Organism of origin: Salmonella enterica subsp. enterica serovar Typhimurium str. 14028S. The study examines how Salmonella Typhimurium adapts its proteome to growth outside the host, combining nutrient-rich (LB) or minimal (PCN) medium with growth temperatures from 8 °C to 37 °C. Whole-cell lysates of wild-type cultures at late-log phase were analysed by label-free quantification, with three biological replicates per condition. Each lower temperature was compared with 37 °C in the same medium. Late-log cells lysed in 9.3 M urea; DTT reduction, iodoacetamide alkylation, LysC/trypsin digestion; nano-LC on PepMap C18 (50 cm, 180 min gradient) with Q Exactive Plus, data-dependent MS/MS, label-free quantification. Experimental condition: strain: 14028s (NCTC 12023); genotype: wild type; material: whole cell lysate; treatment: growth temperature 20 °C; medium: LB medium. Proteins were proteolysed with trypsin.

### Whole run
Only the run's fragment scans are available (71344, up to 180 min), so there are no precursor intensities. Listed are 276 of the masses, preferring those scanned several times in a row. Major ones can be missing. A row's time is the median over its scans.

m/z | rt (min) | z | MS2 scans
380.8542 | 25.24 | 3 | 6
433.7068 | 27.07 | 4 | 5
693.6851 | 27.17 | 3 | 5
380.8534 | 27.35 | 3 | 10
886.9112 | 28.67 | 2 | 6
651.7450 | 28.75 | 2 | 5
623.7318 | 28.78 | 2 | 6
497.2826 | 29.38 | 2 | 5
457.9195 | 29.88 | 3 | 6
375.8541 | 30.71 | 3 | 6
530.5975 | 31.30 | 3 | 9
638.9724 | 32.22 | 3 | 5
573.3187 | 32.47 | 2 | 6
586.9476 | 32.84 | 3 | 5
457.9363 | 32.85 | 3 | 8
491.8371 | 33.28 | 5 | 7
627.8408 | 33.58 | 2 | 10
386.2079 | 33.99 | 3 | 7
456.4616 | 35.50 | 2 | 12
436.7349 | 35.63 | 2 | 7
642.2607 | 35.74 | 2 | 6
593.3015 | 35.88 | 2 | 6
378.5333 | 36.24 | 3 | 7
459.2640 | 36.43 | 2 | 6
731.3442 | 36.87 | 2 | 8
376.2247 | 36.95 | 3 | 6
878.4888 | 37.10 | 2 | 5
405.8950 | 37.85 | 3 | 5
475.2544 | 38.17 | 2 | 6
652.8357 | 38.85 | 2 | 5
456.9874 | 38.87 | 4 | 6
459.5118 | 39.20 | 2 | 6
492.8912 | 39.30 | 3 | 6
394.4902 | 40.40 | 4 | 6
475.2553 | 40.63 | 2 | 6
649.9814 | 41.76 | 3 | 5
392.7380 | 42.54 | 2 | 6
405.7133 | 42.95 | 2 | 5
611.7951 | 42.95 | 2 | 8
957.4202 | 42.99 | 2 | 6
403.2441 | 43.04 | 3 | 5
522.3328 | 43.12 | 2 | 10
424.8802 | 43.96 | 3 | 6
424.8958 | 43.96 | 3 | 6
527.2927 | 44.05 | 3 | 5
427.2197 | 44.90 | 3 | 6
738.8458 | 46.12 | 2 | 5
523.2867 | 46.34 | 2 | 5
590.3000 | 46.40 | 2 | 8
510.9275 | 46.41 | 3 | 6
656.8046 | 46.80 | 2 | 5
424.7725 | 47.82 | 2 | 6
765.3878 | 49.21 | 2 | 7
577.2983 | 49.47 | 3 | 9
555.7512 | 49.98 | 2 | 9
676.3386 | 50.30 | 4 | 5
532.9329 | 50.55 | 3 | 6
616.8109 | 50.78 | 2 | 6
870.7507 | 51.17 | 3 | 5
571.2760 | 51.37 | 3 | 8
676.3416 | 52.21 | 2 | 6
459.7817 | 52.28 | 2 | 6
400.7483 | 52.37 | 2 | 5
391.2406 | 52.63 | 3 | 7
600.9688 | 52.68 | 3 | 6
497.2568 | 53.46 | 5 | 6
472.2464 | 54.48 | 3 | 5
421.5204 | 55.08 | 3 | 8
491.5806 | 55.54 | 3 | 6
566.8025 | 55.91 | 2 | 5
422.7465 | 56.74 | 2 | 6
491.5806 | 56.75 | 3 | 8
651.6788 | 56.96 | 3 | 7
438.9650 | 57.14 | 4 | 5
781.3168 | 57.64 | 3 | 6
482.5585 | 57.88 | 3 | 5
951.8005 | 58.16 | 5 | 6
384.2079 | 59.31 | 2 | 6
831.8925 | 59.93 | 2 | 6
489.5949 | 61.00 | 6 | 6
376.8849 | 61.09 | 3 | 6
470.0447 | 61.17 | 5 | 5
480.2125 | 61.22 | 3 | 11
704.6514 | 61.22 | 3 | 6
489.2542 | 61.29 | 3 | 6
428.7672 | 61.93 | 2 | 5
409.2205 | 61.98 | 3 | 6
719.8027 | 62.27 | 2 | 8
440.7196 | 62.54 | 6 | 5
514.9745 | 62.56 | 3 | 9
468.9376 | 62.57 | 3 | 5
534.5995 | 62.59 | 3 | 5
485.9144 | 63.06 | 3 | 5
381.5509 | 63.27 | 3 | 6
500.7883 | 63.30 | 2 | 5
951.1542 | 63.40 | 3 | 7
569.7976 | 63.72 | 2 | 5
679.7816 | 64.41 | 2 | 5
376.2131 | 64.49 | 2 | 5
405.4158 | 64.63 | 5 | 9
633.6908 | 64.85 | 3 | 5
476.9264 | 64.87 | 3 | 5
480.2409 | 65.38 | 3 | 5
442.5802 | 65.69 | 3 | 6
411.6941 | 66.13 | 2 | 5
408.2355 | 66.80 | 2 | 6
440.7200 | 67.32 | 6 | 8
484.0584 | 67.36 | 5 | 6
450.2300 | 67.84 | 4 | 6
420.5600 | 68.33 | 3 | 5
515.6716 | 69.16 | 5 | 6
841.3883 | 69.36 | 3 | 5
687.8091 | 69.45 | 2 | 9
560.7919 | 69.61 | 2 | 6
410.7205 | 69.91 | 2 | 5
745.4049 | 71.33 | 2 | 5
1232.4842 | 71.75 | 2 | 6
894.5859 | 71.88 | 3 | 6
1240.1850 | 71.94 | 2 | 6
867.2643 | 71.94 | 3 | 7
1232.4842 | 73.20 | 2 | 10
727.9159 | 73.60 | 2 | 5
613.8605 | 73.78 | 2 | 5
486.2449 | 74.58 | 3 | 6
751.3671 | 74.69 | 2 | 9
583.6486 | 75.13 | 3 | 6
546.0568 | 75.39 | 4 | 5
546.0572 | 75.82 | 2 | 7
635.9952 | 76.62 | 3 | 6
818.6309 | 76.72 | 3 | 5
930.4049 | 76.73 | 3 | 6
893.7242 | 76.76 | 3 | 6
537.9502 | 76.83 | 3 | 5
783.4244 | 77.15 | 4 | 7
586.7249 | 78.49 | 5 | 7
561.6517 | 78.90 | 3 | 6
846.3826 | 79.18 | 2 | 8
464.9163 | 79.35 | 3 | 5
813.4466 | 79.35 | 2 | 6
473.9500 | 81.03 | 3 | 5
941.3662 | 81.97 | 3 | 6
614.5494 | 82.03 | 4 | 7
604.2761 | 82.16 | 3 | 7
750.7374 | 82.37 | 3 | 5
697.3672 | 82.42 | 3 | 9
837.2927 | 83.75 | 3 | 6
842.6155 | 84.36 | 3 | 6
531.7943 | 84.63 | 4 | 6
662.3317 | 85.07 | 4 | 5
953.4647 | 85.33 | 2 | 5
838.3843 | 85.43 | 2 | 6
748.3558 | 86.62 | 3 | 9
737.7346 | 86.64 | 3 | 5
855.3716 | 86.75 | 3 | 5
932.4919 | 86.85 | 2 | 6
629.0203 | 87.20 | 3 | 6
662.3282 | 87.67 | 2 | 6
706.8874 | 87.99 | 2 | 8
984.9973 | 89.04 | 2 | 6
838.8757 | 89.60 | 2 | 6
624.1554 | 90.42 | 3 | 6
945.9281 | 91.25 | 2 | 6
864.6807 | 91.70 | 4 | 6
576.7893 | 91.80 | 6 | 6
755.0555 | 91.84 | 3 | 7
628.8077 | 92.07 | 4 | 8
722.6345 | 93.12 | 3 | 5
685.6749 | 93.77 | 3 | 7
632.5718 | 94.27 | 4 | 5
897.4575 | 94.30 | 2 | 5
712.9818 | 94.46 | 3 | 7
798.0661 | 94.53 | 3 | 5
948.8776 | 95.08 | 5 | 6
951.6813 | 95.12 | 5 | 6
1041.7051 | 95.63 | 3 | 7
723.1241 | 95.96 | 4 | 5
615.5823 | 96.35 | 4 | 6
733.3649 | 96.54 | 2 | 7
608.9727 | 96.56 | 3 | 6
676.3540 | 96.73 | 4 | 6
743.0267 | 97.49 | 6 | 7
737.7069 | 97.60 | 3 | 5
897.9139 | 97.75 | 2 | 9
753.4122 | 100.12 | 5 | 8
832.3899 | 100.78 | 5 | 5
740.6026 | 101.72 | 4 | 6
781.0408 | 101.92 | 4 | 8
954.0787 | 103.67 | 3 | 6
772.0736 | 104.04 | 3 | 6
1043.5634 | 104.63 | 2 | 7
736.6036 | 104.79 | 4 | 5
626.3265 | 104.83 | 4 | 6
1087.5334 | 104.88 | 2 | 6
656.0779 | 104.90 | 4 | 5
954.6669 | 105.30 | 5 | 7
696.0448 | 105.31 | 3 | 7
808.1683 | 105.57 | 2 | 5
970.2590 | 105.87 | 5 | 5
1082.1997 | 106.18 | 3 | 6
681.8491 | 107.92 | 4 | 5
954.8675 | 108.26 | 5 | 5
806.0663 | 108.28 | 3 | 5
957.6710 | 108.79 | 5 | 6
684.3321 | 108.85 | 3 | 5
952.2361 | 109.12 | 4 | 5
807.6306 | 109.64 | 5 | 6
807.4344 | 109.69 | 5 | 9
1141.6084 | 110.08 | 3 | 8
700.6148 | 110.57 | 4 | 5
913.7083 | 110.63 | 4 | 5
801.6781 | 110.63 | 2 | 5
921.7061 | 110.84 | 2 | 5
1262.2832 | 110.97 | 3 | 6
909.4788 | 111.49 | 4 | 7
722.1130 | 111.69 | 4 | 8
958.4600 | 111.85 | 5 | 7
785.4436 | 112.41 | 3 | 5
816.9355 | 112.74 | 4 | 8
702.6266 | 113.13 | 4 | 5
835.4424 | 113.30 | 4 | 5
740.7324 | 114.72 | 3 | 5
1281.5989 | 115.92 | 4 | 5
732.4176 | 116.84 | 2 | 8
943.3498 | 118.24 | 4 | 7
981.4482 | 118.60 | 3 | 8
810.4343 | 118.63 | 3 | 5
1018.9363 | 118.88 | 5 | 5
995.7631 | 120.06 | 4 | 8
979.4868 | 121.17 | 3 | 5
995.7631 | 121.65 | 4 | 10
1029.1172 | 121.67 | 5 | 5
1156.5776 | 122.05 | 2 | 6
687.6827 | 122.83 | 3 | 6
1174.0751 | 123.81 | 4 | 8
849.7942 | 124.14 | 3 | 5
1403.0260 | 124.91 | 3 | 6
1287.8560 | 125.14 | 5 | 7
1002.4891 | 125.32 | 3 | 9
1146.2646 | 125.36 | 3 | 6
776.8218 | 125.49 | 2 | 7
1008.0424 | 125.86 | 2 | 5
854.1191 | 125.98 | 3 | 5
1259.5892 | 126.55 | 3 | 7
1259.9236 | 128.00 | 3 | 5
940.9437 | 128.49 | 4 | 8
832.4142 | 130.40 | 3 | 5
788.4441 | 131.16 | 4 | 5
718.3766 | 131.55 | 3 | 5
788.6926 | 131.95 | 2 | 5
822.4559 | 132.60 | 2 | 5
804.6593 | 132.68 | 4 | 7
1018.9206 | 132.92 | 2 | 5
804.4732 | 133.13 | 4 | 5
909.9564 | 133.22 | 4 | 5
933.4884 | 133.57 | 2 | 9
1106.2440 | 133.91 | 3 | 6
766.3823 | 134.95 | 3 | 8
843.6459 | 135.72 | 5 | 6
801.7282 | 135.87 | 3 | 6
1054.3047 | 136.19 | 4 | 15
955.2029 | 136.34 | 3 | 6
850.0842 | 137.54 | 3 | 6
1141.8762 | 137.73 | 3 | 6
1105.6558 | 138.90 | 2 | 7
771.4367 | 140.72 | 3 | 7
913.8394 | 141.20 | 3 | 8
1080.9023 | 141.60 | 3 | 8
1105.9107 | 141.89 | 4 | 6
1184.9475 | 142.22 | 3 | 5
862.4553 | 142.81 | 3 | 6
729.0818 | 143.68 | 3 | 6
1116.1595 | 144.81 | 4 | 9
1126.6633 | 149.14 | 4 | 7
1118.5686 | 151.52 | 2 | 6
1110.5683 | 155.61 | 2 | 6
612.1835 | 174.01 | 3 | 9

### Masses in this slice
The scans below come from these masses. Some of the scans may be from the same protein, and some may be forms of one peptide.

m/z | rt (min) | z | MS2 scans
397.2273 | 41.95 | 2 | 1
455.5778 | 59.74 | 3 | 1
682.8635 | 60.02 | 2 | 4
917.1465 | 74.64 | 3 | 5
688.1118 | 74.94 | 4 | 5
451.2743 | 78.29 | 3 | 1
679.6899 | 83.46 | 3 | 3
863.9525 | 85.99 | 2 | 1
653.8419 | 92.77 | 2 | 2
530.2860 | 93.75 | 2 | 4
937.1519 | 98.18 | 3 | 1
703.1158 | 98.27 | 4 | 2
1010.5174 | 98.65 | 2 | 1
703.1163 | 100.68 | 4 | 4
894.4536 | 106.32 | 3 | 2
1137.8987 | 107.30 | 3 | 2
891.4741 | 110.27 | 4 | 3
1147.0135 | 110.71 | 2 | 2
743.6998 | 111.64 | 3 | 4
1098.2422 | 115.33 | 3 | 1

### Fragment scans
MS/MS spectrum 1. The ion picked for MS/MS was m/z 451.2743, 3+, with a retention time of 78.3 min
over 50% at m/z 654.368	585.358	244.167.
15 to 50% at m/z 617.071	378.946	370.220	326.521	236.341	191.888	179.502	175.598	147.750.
Possible peptides:
- NRVINGIVELPK: probable, 90%
From: Periplasmic protein (ydgH, A0A0F6B176)
Assignments:
y2 244.167
b3 370.220
y5 585.358
b6 654.368

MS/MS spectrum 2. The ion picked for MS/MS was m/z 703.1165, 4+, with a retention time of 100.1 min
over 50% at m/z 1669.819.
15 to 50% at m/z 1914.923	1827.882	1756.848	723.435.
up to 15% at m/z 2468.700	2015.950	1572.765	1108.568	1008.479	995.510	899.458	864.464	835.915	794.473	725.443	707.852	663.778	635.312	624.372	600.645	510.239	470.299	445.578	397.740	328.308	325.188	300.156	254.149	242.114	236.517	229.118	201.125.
Possible peptides:
- KVEIPGVATSASPSAEVGRFFETQSSK: probable, 90%
From: Periplasmic protein (ydgH, A0A0F6B176)
Assignments:
int VE-CO 201.125
int VE 229.118
int PGV 254.149
int AEV 300.156
int PGVA 325.188
b8²⁺ 397.740
b4 470.299
b6 624.372
y12²⁺ 707.852
b7 723.435
b8 794.473
y19²⁺ 1008.479
y14 1572.765
y15 1669.819
y16 1756.848
y17 1827.882
y18 1914.923
y19 2015.950

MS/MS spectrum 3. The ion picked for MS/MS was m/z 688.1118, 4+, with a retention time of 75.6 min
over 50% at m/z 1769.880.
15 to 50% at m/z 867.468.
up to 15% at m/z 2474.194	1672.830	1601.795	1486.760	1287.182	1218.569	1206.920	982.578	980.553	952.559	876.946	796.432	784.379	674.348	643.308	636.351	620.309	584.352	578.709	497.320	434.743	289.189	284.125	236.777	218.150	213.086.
Possible peptides:
- RIVQSPDAIPADSEAGRAALAQGGEAAK: probable, 90%
From: Periplasmic protein (ydgH, A0A0F6B176)
Assignments:
int PD 213.086
y2 218.150
int PDA 284.125
y3 289.189
b4 497.320
b5 584.352
y7-NH3 643.308
b7 796.432
b8 867.468
a9 952.559
b9 980.553
y16 1486.760
y17 1601.795
y18 1672.830
y19 1769.880

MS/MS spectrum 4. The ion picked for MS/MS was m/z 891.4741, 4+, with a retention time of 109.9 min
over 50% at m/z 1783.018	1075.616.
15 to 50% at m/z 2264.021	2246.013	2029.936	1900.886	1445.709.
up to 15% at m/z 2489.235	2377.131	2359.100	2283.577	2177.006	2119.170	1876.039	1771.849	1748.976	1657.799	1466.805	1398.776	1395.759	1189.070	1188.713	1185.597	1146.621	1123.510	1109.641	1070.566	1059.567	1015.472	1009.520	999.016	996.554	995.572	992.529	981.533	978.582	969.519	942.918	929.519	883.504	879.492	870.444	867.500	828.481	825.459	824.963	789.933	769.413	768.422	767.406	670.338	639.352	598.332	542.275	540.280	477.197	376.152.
Possible peptides:
- NRVIN[Deamidated]GIVELPKDQAVQLEPYDTVTVQGFYR: likely, 70%
- N[Deamidated]RVINGIVELPKDQAVQLEPYDTVTVQGFYR: unlikely, 25%
These differ only in where the modification sits.
From: Periplasmic protein (ydgH, A0A0F6B176)
Assignments, assuming the first:
y4 542.275
b5 598.332
y5 670.338
y6 769.413
b15²⁺ 824.963
b15²⁺ M+1 825.459
b8 867.500
y7 870.444
b17-H2O²⁺ 929.519
y8 969.519
b9 996.554
b19²⁺ 1059.567
y9 1070.566
b10 1109.641
y10 1185.597
y12 1445.709
b17 1876.039

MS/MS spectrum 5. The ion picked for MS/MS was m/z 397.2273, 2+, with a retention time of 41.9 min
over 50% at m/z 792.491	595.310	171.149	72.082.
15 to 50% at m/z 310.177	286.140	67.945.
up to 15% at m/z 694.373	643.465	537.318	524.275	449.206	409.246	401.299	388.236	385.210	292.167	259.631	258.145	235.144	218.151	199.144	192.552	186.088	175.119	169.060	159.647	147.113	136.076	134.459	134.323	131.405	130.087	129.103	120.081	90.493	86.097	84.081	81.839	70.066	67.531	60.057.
Possible peptides:
- VVADVYK: confident, 99%
From: Periplasmic protein (ydgH, A0A0F6B176)
Assignments:
imm. V 72.082
imm. K-NH3 84.081
y1-H2O 129.103
y1-NH3 130.087
imm. Y 136.076
y1 147.113
a2 171.149
b2 199.144
int VAD 286.140
y2-H2O 292.167
y2 310.177
b4 385.210
y3 409.246
int ADVY 449.206
y4 524.275
y5 595.310
y6 694.373

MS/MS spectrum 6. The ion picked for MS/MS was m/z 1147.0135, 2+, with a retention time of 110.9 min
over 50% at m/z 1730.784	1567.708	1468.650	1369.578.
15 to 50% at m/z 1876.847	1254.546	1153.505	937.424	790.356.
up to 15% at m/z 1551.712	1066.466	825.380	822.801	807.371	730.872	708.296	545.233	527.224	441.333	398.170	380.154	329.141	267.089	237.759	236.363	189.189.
Possible peptides:
- EGAASFYVVDTSEFGNSGNWR: confident, 99%
From: Periplasmic protein (ydgH, A0A0F6B176)
Assignments:
b4 329.141
b5-H2O 398.170
b6-H2O 545.233
b7-H2O 708.296
y7 790.356
b8-H2O 807.371
b8 825.380
y8 937.424
y9 1066.466
y10 1153.505
y11 1254.546
y12 1369.578
y13 1468.650
y14 1567.708
y15 1730.784

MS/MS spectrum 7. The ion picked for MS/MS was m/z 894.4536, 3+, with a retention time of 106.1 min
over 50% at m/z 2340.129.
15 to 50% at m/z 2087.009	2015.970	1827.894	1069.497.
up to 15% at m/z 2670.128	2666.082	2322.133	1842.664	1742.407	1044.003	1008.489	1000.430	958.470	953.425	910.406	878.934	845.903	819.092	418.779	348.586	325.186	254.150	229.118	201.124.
Compared with scan 2, the neutral mass is about 128.10 Da lighter. Shared peaks include scan 2's y17, y19 and y19²⁺.
Possible peptides:
- VEIPGVATSASPSAEVGRFFETQSSK: possible, 60%
From: Periplasmic protein (ydgH, A0A0F6B176), if the peptide is right
Assignments:
a2 201.124
b2 229.118
int PGV 254.150
int PGVA 325.186
y16²⁺ 878.934
y19²⁺ 1008.489
y20²⁺ 1044.003
y17 1827.894
y19 2015.970
y20 2087.009
y23-H2O 2322.133
y23 2340.129

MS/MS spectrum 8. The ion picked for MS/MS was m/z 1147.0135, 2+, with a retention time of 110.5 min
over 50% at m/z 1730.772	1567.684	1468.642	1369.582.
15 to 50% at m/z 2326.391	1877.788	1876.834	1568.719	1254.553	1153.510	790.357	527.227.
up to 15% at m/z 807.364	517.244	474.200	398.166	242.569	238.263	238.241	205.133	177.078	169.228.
Same precursor as scan 6 and at about the same time. The peaks in common include that scan's y7, y10, y11, y12, y13, y14 and y15.
Possible peptides:
- EGAASFYVVDTSEFGNSGNWR: probable, 90%
From: Periplasmic protein (ydgH, A0A0F6B176)
Assignments:
b5-H2O 398.166
y7 790.357
b8-H2O 807.364
y10 1153.510
y11 1254.553
y12 1369.582
y13 1468.642
y14 1567.684
y15 1730.772

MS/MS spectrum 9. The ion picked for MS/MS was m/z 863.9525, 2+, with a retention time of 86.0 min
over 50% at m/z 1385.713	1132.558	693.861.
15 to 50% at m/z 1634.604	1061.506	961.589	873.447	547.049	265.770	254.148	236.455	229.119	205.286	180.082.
Possible peptides:
- VEIPGVATSASPSAEVGR: probable, 90%
From: Periplasmic protein (ydgH, A0A0F6B176)
Assignments:
b2 229.119
y9 873.447
y11 1061.506
y12 1132.558
y15 1385.713

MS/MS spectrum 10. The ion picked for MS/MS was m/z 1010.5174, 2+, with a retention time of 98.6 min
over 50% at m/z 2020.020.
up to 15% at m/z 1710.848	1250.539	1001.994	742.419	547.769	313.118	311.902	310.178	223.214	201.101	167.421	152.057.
Possible peptides:
- [Gln->pyro-Glu]-QIDANQGGNQRITAFIYK: possible, 60%
From: Periplasmic protein (ydgH, A0A0F6B176), if the peptide is right
Assignments:
y2 310.178
y6 742.419
prec-NH3²⁺ 1001.994
b16 1710.848
prec 2020.020

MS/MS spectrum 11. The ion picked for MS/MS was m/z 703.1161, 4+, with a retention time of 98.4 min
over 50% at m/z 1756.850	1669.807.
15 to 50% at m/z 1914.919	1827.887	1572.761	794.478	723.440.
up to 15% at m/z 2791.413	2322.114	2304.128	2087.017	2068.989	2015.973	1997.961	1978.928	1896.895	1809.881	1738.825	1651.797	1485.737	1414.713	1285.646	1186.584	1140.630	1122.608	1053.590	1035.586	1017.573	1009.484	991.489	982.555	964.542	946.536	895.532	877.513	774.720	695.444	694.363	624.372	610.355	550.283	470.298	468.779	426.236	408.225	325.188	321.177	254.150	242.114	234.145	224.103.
Same precursor as scan 2, but 2 min earlier. The peaks in common include scan 2's b7, b8, y14, y15, y16, y17, y18 and y19.
Possible peptides:
- KVEIPGVATSASPSAEVGRFFETQSSK: confident, 99%
From: Periplasmic protein (ydgH, A0A0F6B176)
Assignments:
y2 234.145
int PGV 254.150
y3 321.177
int PGVA 325.188
int PGVAT 426.236
b4 470.298
y5 550.283
b6 624.372
a7 695.444
b7 723.440
b8 794.478
b9-H2O 877.513
b9 895.532
b10-H2O 964.542
b10 982.555
b11-H2O 1035.586
b11 1053.590
b12-H2O 1122.608
b12 1140.630
y10 1186.584
y11 1285.646
y12 1414.713
y13 1485.737
y14 1572.761
y15-H2O 1651.797
y15 1669.807
y16-H2O 1738.825
y16 1756.850
y17-H2O 1809.881
y17 1827.887
y18-H2O 1896.895
y18 1914.919
y19-H2O 1997.961
y19 2015.973
y20-H2O 2068.989
y20 2087.017
y23-H2O 2322.114

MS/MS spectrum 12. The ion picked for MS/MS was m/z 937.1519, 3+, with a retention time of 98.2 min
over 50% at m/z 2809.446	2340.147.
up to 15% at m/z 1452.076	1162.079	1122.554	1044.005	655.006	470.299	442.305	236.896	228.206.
Possible peptides:
- KVEIPGVATSASPSAEVGRFFETQSSK: possible, 60%
From: Periplasmic protein (ydgH, A0A0F6B176), if the peptide is right
Assignments:
a4 442.305
b4 470.299
y20²⁺ 1044.005
y23-NH3²⁺ 1162.079
y23 2340.147
prec 2809.446

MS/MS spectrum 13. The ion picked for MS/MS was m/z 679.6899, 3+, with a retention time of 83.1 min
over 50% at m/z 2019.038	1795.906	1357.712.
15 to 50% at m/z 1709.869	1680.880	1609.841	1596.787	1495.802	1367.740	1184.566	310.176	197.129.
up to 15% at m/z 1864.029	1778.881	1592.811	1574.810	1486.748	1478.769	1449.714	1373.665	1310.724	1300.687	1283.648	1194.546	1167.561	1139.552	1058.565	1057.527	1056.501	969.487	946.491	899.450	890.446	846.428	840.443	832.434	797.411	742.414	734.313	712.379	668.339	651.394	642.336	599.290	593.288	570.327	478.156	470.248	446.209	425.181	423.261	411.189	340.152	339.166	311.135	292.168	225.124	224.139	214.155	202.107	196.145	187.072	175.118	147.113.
Possible peptides:
- QIDANQGGNQRITAFIYK: confident, 99%
From: Periplasmic protein (ydgH, A0A0F6B176)
Assignments:
y1 147.113
int DA 187.072
a2 214.155
b2-H2O 224.139
b2-NH3 225.124
y2-H2O 292.168
y2 310.176
b3-H2O 339.166
b3-NH3 340.152
b4-NH3 411.189
y3 423.261
y4 570.327
y6 742.414
y15-NH3²⁺ 832.434
y17-NH3²⁺ 946.491
y11 1310.724
y12 1367.740
b14-H2O 1449.714
y13-NH3 1478.769
y13 1495.802
y14-NH3 1592.811
b15-H2O 1596.787
y14 1609.841
y15 1680.880
b16-H2O 1709.869
y16-NH3 1778.881
y16 1795.906
Likely also present: QAQYNFVGASEQLESAHR, 3+, precursor 678.99. Ions: y1 175.118, y4 470.248, y5 599.290, y9 1056.501, y11 1184.566

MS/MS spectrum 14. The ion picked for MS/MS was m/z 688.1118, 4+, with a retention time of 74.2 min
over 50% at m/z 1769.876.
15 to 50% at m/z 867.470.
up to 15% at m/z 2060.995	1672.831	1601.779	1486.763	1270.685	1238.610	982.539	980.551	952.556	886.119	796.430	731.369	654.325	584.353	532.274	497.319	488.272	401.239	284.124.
The same precursor as scan 3. Shared peaks include that scan's b5, b7, b8, b9, y16, y17, y18 and y19.
Possible peptides:
- RIVQSPDAIPADSEAGRAALAQGGEAAK: probable, 90%
From: Periplasmic protein (ydgH, A0A0F6B176)
Assignments:
int PDA 284.124
b4 497.319
y6 532.274
b5 584.353
y8 731.369
b7 796.430
b8 867.470
a9 952.556
b9 980.551
y14 1270.685
y16 1486.763
y17 1601.779
y18 1672.831
y19 1769.876

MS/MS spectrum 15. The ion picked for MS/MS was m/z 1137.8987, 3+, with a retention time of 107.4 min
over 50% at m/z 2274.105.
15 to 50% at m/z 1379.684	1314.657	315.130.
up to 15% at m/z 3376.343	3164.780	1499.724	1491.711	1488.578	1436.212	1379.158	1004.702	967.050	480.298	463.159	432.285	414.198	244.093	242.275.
Possible peptides:
- DQAVQLEPYDTVTVQGFYRSQPEVNDAITK: possible, 60%
From: Periplasmic protein (ydgH, A0A0F6B176), if the peptide is right
Assignments:
b2 244.093
b3 315.130
b4 414.198
y4 432.285
y23²⁺ 1314.657
y24²⁺ 1379.158
y26²⁺ 1499.724

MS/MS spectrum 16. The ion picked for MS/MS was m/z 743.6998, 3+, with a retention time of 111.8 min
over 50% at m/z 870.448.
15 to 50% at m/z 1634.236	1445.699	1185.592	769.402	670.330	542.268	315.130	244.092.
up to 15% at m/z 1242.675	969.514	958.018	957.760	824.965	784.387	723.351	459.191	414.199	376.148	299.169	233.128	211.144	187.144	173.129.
Possible peptides:
- DQAVQLEPYDTVTVQGFYR: confident, 99%
From: Periplasmic protein (ydgH, A0A0F6B176)
Assignments:
b2 244.092
int QAV 299.169
b3 315.130
int PYD 376.148
b4 414.199
b5 542.268
y5 670.330
y12²⁺ 723.351
y6 769.402
b7 784.387
y7 870.448
y8 969.514
y10 1185.592
y12 1445.699

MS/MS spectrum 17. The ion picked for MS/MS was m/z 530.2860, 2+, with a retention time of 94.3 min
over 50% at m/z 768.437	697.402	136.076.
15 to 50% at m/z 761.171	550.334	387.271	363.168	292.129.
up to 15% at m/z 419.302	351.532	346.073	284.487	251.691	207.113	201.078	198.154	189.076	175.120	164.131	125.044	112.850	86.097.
Possible peptides:
- GAYAFYIVR: confident, 99%
From: Periplasmic protein (ydgH, A0A0F6B176)
Assignments:
imm. L/I 86.097
imm. Y 136.076
y1 175.120
b3 292.129
b4 363.168
y3 387.271
y4 550.334
y5 697.402
y6 768.437

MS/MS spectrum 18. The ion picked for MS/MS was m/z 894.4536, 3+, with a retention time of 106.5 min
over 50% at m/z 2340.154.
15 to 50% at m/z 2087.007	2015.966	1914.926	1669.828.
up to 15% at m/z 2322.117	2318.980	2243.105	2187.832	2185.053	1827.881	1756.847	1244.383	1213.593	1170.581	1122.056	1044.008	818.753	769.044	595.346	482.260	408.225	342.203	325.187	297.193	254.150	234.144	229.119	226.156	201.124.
Against scan 11, the neutral mass is about 128.10 Da lighter. Shared peaks include scan 11's y2, y15, y16, y17, y18, y19 and y20. Shifted by that mass: scan 11's b4 to 342.203 (b3 here), b7 to 595.346 (b6 here).
Possible peptides:
- VEIPGVATSASPSAEVGRFFETQSSK: probable, 90%
From: Periplasmic protein (ydgH, A0A0F6B176)
Assignments:
a2 201.124
b2 229.119
y2 234.144
int PGV 254.150
int PGVA 325.187
b3 342.203
b6 595.346
y20²⁺ 1044.008
y22²⁺ 1122.056
y23²⁺ 1170.581
y15 1669.828
y16 1756.847
y17 1827.881
y18 1914.926
y19 2015.966
y20 2087.007
y22 2243.105
y23-H2O 2322.117
y23 2340.154

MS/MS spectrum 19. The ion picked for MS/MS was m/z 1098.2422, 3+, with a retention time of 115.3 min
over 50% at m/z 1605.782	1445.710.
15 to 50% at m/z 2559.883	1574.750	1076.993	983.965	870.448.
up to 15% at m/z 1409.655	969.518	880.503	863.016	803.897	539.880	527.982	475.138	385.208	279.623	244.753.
Against scan 16, the neutral mass is about 1063.63 Da heavier. The peaks in common include that scan's y7, y8 and y12.
Possible peptides:
- VIN[Deamidated]GIVELPKDQAVQLEPYDTVTVQGFYR: possible, 60%
From: Periplasmic protein (ydgH, A0A0F6B176), if the peptide is right
Assignments:
b4 385.208
y7 870.448
y8 969.518
y12 1445.710
y13 1574.750

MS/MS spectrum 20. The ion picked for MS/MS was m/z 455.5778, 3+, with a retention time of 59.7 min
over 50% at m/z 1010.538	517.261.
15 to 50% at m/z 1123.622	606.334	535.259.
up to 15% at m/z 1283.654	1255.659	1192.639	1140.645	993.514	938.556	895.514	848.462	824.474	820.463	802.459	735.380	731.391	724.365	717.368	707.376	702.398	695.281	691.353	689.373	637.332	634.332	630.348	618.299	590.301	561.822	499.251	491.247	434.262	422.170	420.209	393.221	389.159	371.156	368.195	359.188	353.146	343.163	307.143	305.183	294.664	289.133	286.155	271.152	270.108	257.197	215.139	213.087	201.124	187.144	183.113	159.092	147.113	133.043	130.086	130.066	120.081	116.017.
Possible peptides:
- GGRYTVTLPDGTK: possible, 50%
- GGRYTVTIPDGTK: possible, 50%
The I/L forms fit the peaks equally well.
From: Periplasmic protein (ydgH, A0A0F6B176)
Assignments, assuming the first:
y1-NH3 130.086
y1 147.113
int PDG 270.108
b3 271.152
y3 305.183
b7-H2O²⁺ 359.188
b7²⁺ 368.195
int PDGT 371.156
y4 420.209
y5-H2O 499.251
y5 517.261
b5 535.259
a6 606.334
y6 630.348
b6 634.332
b7-H2O 717.368
y7 731.391
b7 735.380
a8 820.463
b8 848.462
Likely also present: RLEARPTADLC[Carbamidomethyl]IDC[Carbamidomethyl]K, 4+, precursor 455.23. Ions: y2 307.143, y3 422.170, y5 695.281, b7 824.474, b8 895.514, b9 1010.538, b10 1123.622, b11 1283.654

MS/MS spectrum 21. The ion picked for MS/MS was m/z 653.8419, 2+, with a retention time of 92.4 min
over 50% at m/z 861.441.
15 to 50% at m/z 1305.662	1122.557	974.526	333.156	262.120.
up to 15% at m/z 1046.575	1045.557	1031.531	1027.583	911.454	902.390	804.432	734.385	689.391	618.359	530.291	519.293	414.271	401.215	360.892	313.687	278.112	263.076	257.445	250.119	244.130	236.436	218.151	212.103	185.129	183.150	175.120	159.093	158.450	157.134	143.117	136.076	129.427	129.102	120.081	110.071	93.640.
Possible peptides:
- FNAIGDAVSAVSR: confident, 99%
From: Periplasmic protein (ydgH, A0A0F6B176)
Assignments:
imm. F 120.081
int AI-CO 157.134
y1 175.120
int AI 185.129
b2 262.120
b3 333.156
y5 519.293
y6 618.359
y7 689.391
y8 804.432
y9 861.441
y10 974.526
y11 1045.557

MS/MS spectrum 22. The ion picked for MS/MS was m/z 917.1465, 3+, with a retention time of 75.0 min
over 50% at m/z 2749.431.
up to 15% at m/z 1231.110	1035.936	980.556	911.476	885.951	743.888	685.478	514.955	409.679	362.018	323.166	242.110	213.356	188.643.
Possible peptides:
- RIVQSPDAIPADSEAGRAALAQGGEAAK: possible, 60%
From: Periplasmic protein (ydgH, A0A0F6B176), if the peptide is right
Assignments:
y16²⁺ 743.888
prec-NH3³⁺ 911.476
b9 980.556
b25²⁺ 1231.110
prec 2749.431

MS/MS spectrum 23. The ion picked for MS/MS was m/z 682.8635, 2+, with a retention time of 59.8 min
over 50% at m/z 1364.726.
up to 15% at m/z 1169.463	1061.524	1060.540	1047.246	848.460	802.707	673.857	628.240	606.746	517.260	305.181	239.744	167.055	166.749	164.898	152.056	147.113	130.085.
Possible peptides:
- GGRYTVTLPDGTK: possible, 45%
- GGRYTVTIPDGTK: possible, 45%
The I/L forms fit the peaks equally well.
From: Periplasmic protein (ydgH, A0A0F6B176)
Assignments, assuming the first:
y1-NH3 130.085
y1 147.113
y3 305.181
y5 517.260
prec-H2O²⁺ 673.857
b8 848.460
b10 1060.540

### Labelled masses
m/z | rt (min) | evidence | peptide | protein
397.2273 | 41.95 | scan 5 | VVADVYK | ydgH
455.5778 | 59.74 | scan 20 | GGRYTVTLPDGTK (I or L uncertain) | ydgH
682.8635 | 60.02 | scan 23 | GGRYTVTLPDGTK (I or L uncertain) | ydgH
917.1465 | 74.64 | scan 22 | RIVQSPDAIPADSEAGRAALAQGGEAAK (uncertain) | ydgH, if the peptide is right
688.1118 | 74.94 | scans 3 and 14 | RIVQSPDAIPADSEAGRAALAQGGEAAK | ydgH
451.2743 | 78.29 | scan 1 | NRVINGIVELPK | ydgH
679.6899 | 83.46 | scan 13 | QIDANQGGNQRITAFIYK | ydgH
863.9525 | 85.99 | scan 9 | VEIPGVATSASPSAEVGR | ydgH
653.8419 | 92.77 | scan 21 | FNAIGDAVSAVSR | ydgH
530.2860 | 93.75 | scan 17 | GAYAFYIVR | ydgH
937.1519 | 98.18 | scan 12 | KVEIPGVATSASPSAEVGRFFETQSSK (uncertain) | ydgH, if the peptide is right
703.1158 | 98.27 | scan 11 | KVEIPGVATSASPSAEVGRFFETQSSK | ydgH
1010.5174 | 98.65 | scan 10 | [Gln->pyro-Glu]-QIDANQGGNQRITAFIYK (uncertain) | ydgH, if the peptide is right
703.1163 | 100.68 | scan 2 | KVEIPGVATSASPSAEVGRFFETQSSK | ydgH
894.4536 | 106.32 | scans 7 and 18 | VEIPGVATSASPSAEVGRFFETQSSK | ydgH
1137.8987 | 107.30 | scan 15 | DQAVQLEPYDTVTVQGFYRSQPEVNDAITK (uncertain) | ydgH, if the peptide is right
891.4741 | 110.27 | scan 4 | NRVIN[Deamidated]GIVELPKDQAVQLEPYDTVTVQGFYR (site uncertain) | ydgH
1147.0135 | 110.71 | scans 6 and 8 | EGAASFYVVDTSEFGNSGNWR | ydgH
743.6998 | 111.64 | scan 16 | DQAVQLEPYDTVTVQGFYR | ydgH
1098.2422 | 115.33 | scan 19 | VIN[Deamidated]GIVELPKDQAVQLEPYDTVTVQGFYR (uncertain) | ydgH, if the peptide is right

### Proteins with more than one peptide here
- Scans 1, 2, 3, 4, 5, 6, 8, 9, 11, 13, 14, 16, 17, 18, 20, 21 and 23: 13 peptides of Periplasmic protein (ydgH, A0A0F6B176). These scans cover residues 46-58, 63-90, 101-131, 148-174 and 180-247 of its 314 residues. Scans 7, 10, 12, 15, 19 and 22 may belong here too.